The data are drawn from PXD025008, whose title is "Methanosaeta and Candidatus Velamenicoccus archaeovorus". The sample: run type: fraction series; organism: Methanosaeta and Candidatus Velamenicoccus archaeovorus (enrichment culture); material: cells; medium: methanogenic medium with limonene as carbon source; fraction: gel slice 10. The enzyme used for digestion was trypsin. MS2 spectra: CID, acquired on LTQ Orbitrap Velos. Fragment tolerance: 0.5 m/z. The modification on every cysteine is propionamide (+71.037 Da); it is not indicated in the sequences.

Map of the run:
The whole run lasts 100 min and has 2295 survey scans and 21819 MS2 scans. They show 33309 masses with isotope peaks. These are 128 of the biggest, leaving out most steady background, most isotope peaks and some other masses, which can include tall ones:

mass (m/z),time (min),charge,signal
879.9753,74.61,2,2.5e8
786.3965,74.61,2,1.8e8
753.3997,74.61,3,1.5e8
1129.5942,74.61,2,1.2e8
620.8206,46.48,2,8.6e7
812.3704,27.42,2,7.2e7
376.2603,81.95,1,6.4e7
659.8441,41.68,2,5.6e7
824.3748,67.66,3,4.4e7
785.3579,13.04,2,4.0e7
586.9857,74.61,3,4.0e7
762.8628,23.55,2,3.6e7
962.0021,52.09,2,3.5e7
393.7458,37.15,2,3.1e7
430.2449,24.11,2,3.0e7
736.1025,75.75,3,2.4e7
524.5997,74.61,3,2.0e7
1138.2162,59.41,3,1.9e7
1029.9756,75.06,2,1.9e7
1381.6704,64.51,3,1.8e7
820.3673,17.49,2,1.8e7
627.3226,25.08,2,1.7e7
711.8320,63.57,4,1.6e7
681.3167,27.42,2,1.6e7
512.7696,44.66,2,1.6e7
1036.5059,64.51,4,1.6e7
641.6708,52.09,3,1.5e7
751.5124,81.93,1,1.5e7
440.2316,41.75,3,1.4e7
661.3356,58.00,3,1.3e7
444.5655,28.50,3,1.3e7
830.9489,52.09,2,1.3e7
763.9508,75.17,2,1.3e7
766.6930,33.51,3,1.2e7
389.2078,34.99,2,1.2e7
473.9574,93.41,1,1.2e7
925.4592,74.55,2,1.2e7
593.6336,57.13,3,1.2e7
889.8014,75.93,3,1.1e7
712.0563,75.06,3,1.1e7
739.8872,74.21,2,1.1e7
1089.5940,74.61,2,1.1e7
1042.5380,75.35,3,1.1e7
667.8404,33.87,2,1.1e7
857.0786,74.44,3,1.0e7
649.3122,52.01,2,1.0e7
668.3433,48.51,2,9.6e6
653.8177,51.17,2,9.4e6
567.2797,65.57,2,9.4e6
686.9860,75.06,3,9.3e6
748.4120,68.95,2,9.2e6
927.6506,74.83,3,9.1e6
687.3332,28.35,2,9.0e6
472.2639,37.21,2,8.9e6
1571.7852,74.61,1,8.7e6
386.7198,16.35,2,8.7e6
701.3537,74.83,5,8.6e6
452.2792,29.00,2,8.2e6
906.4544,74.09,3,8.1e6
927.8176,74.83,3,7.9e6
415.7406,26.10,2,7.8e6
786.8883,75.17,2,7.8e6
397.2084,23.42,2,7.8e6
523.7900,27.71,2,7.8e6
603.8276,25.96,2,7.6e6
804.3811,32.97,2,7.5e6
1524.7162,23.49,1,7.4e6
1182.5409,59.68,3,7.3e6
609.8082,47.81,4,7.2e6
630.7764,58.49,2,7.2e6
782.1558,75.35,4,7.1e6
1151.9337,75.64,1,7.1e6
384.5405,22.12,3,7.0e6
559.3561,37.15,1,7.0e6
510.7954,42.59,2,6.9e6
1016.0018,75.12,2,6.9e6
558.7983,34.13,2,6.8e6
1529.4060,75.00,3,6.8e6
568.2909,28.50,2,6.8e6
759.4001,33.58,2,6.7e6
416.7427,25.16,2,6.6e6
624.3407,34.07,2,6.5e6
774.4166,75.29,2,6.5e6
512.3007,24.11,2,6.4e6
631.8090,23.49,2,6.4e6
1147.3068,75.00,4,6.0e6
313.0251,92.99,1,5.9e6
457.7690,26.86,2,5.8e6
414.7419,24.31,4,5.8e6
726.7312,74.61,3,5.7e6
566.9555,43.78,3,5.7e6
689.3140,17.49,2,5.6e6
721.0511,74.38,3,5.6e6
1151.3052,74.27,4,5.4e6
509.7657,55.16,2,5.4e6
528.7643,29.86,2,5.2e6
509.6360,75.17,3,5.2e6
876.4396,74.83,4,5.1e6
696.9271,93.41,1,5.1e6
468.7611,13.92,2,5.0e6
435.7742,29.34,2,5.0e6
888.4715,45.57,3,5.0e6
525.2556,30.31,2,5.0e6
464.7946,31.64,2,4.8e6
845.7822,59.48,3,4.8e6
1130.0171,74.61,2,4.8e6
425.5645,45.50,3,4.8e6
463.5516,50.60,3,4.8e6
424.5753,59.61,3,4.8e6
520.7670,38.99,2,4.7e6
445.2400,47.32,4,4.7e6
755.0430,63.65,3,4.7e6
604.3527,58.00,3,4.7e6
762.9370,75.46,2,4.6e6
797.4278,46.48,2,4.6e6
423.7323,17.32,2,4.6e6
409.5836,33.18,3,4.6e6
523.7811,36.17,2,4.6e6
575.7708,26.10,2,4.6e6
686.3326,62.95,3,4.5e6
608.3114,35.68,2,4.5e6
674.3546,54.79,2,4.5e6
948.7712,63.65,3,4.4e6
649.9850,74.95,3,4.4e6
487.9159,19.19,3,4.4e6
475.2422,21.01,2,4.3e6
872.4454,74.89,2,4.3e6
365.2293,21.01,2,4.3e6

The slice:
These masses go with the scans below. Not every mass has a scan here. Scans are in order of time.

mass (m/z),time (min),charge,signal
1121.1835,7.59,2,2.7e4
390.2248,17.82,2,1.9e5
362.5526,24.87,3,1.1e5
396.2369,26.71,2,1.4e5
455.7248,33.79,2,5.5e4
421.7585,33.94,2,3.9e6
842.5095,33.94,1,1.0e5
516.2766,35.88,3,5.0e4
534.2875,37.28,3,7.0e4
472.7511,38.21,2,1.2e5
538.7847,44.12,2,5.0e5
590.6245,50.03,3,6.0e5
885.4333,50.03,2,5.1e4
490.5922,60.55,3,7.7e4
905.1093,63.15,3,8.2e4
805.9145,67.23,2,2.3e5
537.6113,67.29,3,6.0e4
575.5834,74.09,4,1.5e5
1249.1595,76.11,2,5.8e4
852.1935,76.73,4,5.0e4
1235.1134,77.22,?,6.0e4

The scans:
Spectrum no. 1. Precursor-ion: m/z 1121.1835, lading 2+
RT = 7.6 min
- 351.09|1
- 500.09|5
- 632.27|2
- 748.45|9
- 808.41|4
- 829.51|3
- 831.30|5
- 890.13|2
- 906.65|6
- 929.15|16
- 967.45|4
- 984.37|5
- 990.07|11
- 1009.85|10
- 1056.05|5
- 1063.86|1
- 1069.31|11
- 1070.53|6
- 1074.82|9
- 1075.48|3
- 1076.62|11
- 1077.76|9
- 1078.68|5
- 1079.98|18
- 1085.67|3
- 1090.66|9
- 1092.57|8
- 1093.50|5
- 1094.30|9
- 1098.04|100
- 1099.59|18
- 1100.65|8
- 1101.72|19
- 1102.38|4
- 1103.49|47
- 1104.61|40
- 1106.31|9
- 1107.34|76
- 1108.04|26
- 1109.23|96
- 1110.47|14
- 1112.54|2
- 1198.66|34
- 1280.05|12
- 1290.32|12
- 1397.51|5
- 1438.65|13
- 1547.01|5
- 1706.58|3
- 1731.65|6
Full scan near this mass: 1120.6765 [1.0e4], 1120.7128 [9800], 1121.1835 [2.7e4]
Candidate sequences: none found

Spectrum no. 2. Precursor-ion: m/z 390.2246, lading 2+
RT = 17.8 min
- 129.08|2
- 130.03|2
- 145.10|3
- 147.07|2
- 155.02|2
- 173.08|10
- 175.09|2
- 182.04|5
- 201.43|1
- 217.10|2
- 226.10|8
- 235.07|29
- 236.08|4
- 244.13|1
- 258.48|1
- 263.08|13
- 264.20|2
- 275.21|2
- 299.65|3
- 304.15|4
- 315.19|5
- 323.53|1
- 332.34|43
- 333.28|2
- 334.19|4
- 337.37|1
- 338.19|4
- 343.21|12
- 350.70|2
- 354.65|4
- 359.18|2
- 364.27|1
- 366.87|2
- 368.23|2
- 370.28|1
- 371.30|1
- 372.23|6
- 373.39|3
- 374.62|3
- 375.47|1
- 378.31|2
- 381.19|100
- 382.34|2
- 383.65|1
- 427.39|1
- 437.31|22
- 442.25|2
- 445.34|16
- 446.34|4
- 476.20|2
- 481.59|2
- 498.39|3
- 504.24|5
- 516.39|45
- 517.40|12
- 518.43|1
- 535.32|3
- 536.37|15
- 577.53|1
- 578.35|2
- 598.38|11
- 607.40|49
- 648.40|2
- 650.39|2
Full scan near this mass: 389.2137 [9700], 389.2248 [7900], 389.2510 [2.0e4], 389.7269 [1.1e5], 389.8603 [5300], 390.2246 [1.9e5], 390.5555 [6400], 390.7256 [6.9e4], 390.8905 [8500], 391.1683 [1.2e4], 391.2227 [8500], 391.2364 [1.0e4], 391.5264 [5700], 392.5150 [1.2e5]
Candidate sequences:
- ATAVVRY, probability 0.99
Identified fragments: 381.19 [parent-H2O^2+] | 607.40 [y5] | 437.31 [y3] | 536.37 [y4] | 343.21 [b4] | 598.38 [b6] | 173.08 [b2] | 226.10 [b3-H2O] | 315.19 [a4] | 182.04 [y1] | 304.15 [y5^2+] | 338.19 [y2] | 145.10 [a2] | 442.25 [b5]

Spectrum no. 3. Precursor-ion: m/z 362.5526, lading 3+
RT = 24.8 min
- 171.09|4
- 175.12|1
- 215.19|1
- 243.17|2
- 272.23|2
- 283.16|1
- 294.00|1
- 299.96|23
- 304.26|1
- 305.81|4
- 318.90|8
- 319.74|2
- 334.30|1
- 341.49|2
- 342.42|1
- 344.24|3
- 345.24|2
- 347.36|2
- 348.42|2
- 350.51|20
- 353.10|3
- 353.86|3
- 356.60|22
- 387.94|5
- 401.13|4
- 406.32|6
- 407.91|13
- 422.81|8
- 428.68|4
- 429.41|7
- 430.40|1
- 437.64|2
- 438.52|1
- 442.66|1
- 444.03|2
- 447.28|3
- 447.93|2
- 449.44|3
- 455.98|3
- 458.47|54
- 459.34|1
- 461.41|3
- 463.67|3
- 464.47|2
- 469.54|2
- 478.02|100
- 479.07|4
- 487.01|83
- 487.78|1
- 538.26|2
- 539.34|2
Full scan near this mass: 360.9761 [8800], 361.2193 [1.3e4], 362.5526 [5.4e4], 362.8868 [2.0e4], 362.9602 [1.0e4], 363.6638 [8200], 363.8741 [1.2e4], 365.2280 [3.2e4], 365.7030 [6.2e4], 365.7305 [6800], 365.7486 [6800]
Candidate sequences:
- LGTDGVIVRR, probability 0.85
Identified fragments: 478.02 [y9-H2O^2+] | 487.01 [y9^2+] | 458.47 [y8^2+] | 299.96 [y8-H2O^3+] | 356.60 [parent-H2O^3+] | 350.51 [y6^2+] | 407.91 [y7^2+] | 171.09 [b2]

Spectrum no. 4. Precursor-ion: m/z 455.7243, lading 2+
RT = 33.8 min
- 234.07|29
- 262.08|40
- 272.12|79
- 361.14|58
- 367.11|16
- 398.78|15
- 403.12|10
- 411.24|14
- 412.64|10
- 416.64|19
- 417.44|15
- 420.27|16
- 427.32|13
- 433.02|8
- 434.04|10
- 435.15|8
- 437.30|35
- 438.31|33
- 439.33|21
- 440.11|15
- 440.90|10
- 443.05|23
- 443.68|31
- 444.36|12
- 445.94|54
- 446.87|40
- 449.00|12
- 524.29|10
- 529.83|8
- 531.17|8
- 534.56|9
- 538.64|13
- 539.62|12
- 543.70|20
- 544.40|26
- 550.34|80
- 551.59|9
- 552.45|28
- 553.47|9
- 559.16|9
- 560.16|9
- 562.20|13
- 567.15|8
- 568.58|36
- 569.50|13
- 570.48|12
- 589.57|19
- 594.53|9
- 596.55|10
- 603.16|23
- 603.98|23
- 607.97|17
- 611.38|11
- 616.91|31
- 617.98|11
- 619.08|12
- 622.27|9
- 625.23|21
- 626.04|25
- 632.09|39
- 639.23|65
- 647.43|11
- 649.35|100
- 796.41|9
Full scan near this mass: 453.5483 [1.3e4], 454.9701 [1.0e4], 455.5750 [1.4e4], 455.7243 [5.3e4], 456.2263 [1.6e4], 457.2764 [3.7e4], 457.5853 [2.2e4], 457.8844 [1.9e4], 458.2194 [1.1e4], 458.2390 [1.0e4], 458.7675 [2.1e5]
Candidate sequences:
- NFVYDPR, probability 0.95
Identified fragments: 649.35 [y5] | 550.34 [y4] | 272.12 [y2] | 639.23 [b5] | 361.14 [b3] | 262.08 [b2] | 234.07 [a2] | 398.78 [y6^2+] | 524.29 [b4] | 796.41 [y6]

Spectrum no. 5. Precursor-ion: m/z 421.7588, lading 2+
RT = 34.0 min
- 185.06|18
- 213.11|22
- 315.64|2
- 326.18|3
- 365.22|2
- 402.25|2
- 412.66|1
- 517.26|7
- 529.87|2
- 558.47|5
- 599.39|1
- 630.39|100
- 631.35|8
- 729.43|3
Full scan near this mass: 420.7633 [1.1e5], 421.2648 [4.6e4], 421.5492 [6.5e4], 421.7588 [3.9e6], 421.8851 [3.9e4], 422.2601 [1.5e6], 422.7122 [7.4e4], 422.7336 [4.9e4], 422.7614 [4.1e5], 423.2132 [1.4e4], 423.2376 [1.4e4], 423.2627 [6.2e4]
Candidate sequences:
- IVLDNIR, probability 0.99
Identified fragments: 630.39 [y5] | 213.11 [b2] | 185.06 [a2] | 631.35 [y5 13C] | 517.26 [y4] | 729.43 [y6] | 326.18 [b3] | 315.64 [y5^2+] | 402.25 [y3]

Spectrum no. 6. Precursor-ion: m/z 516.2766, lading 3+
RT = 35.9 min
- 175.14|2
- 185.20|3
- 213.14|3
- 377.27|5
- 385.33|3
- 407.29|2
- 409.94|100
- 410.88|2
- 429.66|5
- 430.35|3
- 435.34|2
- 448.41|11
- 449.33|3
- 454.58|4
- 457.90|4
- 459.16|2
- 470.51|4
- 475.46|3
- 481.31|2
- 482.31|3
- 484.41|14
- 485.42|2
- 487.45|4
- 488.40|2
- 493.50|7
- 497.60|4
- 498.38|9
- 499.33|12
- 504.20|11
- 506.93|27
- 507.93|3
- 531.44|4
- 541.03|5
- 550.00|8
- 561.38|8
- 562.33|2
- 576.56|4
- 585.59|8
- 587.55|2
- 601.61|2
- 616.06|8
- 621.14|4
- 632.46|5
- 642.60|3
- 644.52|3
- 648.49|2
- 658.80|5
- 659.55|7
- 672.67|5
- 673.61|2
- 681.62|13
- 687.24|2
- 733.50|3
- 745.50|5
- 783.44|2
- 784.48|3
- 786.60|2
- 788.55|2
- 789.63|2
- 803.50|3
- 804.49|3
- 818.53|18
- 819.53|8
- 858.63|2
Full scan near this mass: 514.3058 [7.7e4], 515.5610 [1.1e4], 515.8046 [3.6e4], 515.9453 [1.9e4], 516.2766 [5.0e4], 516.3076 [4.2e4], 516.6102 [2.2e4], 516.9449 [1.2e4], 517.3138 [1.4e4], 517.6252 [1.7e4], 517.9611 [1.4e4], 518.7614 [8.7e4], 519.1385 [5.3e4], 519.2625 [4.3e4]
Candidate sequences:
- ARLSANEATAIAAMR isolated at M+1, probability 0.98
Identified fragments: 484.41 [b10-H2O^2+] | 499.33 [b5] | 448.41 [y4] | 550.00 [b11^2+] | 561.38 [y5] | 377.27 [y3] | 632.46 [y6] | 449.33 [y4 13C] | 482.31 [b5-NH3] | 733.50 [y7] | 481.31 [b5-H2O] | 407.29 [b8^2+] | 562.33 [y5 13C] | 175.14 [y1]

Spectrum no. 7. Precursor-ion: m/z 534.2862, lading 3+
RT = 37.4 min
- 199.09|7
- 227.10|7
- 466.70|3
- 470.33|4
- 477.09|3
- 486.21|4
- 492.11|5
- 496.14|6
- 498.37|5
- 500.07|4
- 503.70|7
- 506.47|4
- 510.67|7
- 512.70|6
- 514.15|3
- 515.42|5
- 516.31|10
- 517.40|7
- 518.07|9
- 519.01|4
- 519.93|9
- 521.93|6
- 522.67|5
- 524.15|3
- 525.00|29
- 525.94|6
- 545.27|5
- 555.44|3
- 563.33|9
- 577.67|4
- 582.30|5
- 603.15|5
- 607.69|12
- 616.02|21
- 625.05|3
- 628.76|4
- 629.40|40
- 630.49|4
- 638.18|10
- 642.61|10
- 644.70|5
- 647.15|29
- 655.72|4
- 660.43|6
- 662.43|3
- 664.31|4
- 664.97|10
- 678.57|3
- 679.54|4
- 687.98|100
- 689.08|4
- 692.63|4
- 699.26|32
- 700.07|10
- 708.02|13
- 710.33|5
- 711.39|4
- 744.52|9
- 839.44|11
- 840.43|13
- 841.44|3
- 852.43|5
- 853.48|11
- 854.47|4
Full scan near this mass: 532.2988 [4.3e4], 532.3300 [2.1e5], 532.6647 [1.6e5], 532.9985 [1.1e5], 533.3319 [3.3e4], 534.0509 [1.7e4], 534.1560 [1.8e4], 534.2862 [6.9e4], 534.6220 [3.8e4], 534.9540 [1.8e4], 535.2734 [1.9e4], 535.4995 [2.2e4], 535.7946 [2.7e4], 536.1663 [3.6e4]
Candidate sequences:
- IIDARPSDAVAM[Oxidation]AVR, probability 0.99
Identified fragments: 687.98 [y13^2+] | 744.52 [y14^2+] | 519.93 [b10^2+] | 563.33 [y5] | 227.10 [b2] | 492.11 [y4] | 662.43 [y6]

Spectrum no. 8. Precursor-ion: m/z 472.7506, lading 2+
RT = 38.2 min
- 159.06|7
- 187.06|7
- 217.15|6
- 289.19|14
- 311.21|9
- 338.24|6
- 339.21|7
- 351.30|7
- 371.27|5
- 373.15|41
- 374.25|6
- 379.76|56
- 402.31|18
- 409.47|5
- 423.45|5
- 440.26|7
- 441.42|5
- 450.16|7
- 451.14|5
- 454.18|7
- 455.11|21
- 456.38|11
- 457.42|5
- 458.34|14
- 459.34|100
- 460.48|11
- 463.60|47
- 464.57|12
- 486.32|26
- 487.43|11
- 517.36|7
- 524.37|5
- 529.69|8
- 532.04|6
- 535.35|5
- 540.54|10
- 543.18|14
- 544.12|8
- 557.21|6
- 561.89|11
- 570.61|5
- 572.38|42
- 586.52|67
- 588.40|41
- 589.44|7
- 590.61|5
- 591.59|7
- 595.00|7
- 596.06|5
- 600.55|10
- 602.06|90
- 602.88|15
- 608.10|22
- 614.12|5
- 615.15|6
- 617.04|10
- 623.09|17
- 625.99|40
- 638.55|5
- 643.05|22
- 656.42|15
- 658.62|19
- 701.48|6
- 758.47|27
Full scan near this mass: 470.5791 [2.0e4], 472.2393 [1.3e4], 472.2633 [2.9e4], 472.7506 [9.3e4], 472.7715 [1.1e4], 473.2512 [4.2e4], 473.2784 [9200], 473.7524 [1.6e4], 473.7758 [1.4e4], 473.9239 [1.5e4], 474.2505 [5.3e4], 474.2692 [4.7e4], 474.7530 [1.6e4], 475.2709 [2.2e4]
Candidate sequences:
- GEWIGINR, probability 0.99
Identified fragments: 459.34 [y4] | 379.76 [y6^2+] | 463.60 [parent-H2O^2+] | 572.38 [y5] | 373.15 [b3] | 758.47 [y6] | 486.32 [b4] | 402.31 [y3] | 656.42 [b6] | 289.19 [y2] | 543.18 [b5] | 487.43 [b4 13C] | 460.48 [y4 13C] | 187.06 [b2] | 374.25 [b3 13C]

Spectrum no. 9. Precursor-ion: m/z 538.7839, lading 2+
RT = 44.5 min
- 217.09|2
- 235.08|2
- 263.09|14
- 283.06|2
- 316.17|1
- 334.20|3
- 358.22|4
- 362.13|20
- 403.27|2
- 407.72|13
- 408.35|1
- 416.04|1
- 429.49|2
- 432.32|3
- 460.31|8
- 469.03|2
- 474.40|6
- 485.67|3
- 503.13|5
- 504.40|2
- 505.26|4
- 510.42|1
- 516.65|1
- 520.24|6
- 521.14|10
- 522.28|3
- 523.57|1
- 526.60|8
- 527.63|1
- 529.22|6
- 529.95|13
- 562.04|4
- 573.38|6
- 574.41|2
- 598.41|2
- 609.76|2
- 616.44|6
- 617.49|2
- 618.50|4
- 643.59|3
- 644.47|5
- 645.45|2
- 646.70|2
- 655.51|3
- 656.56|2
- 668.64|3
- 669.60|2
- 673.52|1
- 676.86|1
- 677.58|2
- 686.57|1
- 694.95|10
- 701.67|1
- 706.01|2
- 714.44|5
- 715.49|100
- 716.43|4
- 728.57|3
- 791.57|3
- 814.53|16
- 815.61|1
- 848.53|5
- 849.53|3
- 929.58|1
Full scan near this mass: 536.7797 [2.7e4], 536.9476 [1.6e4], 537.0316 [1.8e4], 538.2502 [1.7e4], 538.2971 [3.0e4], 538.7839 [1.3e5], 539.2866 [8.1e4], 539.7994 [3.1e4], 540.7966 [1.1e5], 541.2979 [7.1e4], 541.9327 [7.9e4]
Candidate sequences:
- FDVPADLATK, probability 0.99
Identified fragments: 715.49 [y7] | 362.13 [b3] | 814.53 [y8] | 263.09 [b2] | 407.72 [y8^2+] | 529.95 [parent-H2O^2+] | 716.43 [y7 13C] | 618.50 [y6] | 432.32 [y4] | 334.20 [a3] | 235.08 [a2] | 815.61 [y8 13C]

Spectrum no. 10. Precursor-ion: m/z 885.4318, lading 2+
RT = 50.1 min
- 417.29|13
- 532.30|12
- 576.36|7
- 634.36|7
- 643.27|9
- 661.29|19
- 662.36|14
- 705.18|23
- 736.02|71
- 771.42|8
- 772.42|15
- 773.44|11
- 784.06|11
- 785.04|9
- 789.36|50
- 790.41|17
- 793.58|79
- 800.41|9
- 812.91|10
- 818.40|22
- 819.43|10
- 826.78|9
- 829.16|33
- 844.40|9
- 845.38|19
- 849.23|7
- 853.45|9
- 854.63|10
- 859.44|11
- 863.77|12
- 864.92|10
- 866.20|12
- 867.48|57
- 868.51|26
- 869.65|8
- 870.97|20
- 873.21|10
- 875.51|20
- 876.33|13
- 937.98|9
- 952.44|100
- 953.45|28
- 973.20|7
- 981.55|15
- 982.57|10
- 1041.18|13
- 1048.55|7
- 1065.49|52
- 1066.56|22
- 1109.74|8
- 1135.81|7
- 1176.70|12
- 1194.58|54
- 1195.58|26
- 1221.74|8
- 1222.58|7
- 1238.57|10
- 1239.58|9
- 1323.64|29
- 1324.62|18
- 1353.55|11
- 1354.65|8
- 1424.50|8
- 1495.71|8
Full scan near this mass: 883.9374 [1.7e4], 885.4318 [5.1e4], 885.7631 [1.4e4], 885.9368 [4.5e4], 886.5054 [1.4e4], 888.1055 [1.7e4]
Candidate sequences:
- LADFEELYQEDAAKK, probability 0.99
Identified fragments: 952.44 [y8] | 793.58 [y13^2+] | 736.02 [y12^2+] | 1194.58 [y10] | 1065.49 [y9] | 789.36 [y7] | 829.16 [y14^2+] | 1323.64 [y11] | 953.45 [y8 13C] | 1195.58 [y10 13C] | 705.18 [b6] | 818.40 [b7] | 1066.56 [y9 13C] | 661.29 [y6] | 1324.62 [y11 13C] | 790.41 [y7 13C] | 981.55 [b8] | 417.29 [y4] | 532.30 [y5] | 1353.55 [b11] | 1238.57 [b10] | 819.43 [b7 13C] | 982.57 [b8 13C] | 800.41 [b7-H2O] | 1239.58 [b10 13C] | 643.27 [y6-H2O] | 1495.71 [b13] | 1354.65 [b11 13C] | 771.42 [y7-H2O] | 1424.50 [b12] | 1048.55 [y9-NH3] | 576.36 [b5]

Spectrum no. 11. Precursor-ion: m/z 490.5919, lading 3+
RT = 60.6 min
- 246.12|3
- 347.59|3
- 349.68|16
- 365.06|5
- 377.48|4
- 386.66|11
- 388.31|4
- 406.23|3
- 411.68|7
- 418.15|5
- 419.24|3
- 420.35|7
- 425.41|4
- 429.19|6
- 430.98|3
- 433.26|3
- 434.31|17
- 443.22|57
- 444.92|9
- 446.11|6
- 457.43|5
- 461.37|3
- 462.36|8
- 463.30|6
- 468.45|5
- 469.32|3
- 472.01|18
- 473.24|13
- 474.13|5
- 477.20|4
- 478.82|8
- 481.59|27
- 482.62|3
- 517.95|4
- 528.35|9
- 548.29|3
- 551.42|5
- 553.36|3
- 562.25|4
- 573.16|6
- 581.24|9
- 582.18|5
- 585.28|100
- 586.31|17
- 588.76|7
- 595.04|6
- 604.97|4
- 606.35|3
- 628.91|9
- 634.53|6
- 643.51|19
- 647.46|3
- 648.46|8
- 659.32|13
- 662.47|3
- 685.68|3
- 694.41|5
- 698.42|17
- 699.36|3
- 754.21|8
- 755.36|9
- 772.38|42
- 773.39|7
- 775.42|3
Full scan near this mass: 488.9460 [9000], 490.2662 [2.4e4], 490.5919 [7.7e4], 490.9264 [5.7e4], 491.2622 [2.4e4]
Candidate sequences:
- ALNTSGDLLGYAFK, probability 0.99
Identified fragments: 585.28 [y5] | 443.22 [b9^2+] | 772.38 [b8] | 643.51 [y12^2+] | 472.01 [b10^2+] | 434.31 [b9-H2O^2+] | 698.42 [y6] | 349.68 [y6^2+] | 659.32 [b7] | 386.66 [b8^2+] | 528.35 [y4] | 755.36 [b8-NH3] | 773.39 [b8 13C] | 406.23 [y7^2+] | 699.36 [y6 13C]

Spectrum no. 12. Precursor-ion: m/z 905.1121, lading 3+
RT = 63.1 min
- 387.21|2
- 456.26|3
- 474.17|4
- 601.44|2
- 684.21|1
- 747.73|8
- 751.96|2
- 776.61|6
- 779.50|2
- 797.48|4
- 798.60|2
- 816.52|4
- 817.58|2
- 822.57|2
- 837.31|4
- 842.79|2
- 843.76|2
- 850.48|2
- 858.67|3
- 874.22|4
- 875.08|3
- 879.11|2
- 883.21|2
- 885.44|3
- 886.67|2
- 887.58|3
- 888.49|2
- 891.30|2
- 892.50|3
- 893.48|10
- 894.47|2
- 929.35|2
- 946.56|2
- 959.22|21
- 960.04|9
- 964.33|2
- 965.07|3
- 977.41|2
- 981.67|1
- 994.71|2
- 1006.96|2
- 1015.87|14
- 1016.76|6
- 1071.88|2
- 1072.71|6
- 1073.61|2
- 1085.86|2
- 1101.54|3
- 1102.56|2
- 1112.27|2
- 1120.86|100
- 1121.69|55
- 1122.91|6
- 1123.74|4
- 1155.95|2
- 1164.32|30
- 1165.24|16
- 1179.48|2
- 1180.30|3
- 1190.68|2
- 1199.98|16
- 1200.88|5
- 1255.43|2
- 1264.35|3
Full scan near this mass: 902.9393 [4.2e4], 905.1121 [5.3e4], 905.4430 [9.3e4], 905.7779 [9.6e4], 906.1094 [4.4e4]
Candidate sequences:
- ADEASPIIIGDECNIQDSAVFHGLK, probability 0.99
Identified fragments: 1120.86 [y20^2+] | 1164.32 [y21^2+] | 959.22 [y17^2+] | 1199.98 [y22^2+] | 1015.87 [y18^2+] | 893.48 [y16-H2O^2+ or b9-NH3] | 747.73 [y20^3+] | 776.61 [y21^3+] | 874.22 [y15^2+] | 797.48 [b8] | 474.17 [b5] | 816.52 [y14^2+] | 858.67 [y8] | 892.50 [b9-H2O] | 1264.35 [y23^2+] | 1101.54 [y10] | 456.26 [b5-H2O] | 798.60 [b8 13C] | 1102.56 [y10 13C] | 601.44 [y5]

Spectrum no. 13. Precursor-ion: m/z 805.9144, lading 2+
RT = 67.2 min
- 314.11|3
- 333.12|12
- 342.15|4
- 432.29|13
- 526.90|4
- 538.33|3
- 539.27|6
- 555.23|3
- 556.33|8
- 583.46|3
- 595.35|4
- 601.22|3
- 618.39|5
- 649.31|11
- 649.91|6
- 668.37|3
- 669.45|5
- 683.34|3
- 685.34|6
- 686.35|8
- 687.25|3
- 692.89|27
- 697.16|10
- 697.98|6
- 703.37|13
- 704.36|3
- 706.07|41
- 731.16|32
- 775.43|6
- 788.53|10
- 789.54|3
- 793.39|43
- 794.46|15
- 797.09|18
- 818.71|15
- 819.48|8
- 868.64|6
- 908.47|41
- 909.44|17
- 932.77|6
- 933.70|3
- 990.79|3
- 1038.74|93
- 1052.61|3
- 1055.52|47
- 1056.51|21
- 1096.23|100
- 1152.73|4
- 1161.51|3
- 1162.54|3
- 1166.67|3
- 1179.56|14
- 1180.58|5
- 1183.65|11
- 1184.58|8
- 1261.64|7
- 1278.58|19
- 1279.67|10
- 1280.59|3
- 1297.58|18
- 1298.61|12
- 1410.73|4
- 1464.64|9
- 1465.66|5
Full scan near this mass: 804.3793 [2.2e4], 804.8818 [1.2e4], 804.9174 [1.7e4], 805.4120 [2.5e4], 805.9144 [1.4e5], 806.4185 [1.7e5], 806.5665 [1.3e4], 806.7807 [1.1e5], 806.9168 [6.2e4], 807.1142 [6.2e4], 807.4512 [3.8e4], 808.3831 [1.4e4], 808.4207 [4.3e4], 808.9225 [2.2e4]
Candidate sequences:
- SIINQFDPTYVWK, probability 0.99
Identified fragments: 1055.52 [y8] | 793.39 [y6] | 908.47 [y7] | 706.07 [y11^2+] | 1056.51 [y8 13C] | 1278.58 [b11] | 797.09 [parent-H2O^2+] | 1297.58 [y10] | 909.44 [y7 13C] | 794.46 [y6 13C] | 1179.56 [b10] | 432.29 [y3] | 703.37 [b6] | 1298.61 [y10 13C] | 333.12 [y2] | 1183.65 [y9] | 649.31 [y10^2+] | 1279.67 [b11 13C] | 1464.64 [b12] | 556.33 [b5] | 1184.58 [y9 13C] | 686.35 [b6-NH3] | 1261.64 [b11-NH3] | 775.43 [y6-H2O] | 539.27 [b5-NH3] | 685.34 [b6-H2O] | 1465.66 [b12 13C] | 1180.58 [b10 13C] | 595.35 [y4] | 1410.73 [y11] | 704.36 [b6 13C] | 538.33 [b5-H2O] | 1162.54 [b10-NH3] | 687.25 [b6-NH3 13C] | 1161.51 [b10-H2O] | 314.11 [b3]

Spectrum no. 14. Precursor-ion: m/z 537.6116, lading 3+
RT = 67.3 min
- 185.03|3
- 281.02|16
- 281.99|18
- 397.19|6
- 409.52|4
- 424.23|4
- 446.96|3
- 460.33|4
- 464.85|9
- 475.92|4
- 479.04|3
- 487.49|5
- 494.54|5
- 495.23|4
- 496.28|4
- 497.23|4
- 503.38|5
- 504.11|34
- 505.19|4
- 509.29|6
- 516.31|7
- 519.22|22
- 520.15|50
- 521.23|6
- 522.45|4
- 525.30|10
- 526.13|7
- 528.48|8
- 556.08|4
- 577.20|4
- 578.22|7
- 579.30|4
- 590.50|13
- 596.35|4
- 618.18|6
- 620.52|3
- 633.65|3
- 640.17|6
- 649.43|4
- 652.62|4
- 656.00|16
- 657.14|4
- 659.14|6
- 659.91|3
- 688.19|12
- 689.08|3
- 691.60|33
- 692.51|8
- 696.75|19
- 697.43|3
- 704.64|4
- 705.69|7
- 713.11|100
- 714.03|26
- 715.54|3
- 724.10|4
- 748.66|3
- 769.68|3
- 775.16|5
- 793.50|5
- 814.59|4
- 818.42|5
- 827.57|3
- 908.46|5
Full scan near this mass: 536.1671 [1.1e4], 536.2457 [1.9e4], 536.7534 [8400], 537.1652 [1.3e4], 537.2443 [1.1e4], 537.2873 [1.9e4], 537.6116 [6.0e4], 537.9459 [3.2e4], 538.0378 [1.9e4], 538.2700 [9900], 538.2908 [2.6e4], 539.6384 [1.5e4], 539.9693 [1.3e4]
Same neutral mass as scan 13, in a different charge state and at about the same time. The peaks in common include that scan's y6, y7 and y10^2+.
Candidate sequences:
- SIINQFDPTYVWK, probability 0.95
Identified fragments: 519.22 [y8-H2O^2+] | 590.50 [b10^2+] | 528.48 [y8^2+] | 397.19 [y6^2+] | 818.42 [b7] | 793.50 [y6] | 908.46 [y7] | 649.43 [y10^2+]

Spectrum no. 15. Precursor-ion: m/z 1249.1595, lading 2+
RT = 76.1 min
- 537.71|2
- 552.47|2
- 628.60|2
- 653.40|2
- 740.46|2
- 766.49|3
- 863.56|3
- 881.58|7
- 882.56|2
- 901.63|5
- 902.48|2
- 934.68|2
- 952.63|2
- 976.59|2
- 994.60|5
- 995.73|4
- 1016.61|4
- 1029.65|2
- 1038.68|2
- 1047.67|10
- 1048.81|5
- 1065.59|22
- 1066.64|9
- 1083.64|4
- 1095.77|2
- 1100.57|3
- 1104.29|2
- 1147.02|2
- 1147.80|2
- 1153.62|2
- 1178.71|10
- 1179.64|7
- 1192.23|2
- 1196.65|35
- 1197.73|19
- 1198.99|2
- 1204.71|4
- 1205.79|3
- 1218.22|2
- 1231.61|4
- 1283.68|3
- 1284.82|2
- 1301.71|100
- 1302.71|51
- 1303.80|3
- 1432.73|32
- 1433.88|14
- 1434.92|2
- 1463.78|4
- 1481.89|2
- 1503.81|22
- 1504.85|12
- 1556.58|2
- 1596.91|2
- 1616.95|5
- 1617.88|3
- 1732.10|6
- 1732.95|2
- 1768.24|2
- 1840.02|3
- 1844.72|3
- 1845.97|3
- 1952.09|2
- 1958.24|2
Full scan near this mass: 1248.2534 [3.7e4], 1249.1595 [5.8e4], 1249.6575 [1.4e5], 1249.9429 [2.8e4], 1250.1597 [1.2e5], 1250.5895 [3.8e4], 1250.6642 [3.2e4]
Candidate sequences:
- TPDLIILDIAMPGMDGSEVAGILR, probability 0.99
Identified fragments: 1301.71 [y13] | 1302.71 [y13 13C] | 1196.65 [b11] | 1432.73 [y14] | 1065.59 [b10] | 1503.81 [y15] | 1197.73 [b11 13C] | 1433.88 [y14 13C] | 1504.85 [y15 13C] | 1178.71 [b11-H2O] | 1047.67 [b10-H2O] | 1066.64 [b10 13C] | 1179.64 [b11-H2O 13C] | 881.58 [b8] | 994.60 [b9] | 901.63 [y9] | 1048.81 [b10-H2O 13C] | 1616.95 [y16] | 1016.61 [y10] | 1204.71 [y12] | 1083.64 [y21-H2O^2+] | 1463.78 [b14-H2O] | 995.73 [b9 13C] | 1617.88 [y16 13C] | 1283.68 [y13-H2O] | 1205.79 [y12 13C] | 863.56 [b8-H2O] | 766.49 [b7] | 1284.82 [y13-H2O 13C] | 882.56 [b8 13C] | 1481.89 [b14] | 902.48 [y9 13C] | 1596.91 [b15] | 740.46 [y7-NH3]

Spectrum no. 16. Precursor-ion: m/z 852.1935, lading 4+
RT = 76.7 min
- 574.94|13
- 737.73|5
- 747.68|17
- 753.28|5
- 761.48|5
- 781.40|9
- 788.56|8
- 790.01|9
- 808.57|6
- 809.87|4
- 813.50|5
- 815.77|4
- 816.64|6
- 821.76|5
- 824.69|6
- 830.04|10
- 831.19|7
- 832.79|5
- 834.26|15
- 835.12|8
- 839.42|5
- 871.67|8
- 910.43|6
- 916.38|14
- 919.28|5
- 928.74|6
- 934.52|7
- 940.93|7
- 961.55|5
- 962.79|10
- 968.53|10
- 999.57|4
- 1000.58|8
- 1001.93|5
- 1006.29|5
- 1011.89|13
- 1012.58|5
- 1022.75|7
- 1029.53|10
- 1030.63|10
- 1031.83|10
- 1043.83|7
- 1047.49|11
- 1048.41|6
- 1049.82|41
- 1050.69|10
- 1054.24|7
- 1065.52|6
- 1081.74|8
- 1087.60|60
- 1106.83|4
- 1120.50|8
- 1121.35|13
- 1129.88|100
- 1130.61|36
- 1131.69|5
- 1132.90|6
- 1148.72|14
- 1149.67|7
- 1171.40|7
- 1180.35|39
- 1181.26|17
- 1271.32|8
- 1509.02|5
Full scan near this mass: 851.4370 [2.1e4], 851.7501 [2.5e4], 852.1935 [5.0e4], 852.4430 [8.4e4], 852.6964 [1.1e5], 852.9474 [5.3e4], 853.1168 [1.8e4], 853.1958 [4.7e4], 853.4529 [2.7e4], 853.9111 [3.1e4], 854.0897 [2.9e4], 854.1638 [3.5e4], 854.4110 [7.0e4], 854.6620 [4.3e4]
Candidate sequences:
- VLLMDAFGSITPVENATIEEVNTLSQEMILK, probability 0.90
Identified fragments: 1129.88 [y20^2+] | 1180.35 [y21^2+] | 1130.61 [b11-H2O] | 1148.72 [b11] | 916.38 [b9-H2O] | 574.94 [b11^2+] | 1047.49 [b10] | 830.04 [b16^2+] | 1031.83 [y18^2+] | 1029.53 [b10-H2O] | 1149.67 [b11 13C] | 934.52 [b9] | 1048.41 [b10 13C] | 1131.69 [b11-H2O 13C] | 761.48 [y6] | 961.55 [y8]

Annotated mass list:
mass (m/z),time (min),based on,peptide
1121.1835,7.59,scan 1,not assigned
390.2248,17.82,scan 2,ATAVVRY
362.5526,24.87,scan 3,LGTDGVIVRR
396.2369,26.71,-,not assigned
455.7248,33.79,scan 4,NFVYDPR
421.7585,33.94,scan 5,IVLDNIR
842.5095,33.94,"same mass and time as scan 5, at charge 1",IVLDNIR
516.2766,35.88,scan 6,ARLSANEATAIAAMR isolated at M+1
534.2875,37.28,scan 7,IIDARPSDAVAM[Oxidation]AVR
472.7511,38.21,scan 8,GEWIGINR
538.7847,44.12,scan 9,FDVPADLATK
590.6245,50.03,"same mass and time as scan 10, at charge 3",LADFEELYQEDAAKK
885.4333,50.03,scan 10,LADFEELYQEDAAKK
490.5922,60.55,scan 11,ALNTSGDLLGYAFK
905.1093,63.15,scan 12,ADEASPIIIGDECNIQDSAVFHGLK
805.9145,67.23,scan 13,SIINQFDPTYVWK
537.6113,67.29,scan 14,SIINQFDPTYVWK
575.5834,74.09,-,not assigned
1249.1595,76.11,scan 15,TPDLIILDIAMPGMDGSEVAGILR
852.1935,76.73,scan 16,VLLMDAFGSITPVENATIEEVNTLSQEMILK
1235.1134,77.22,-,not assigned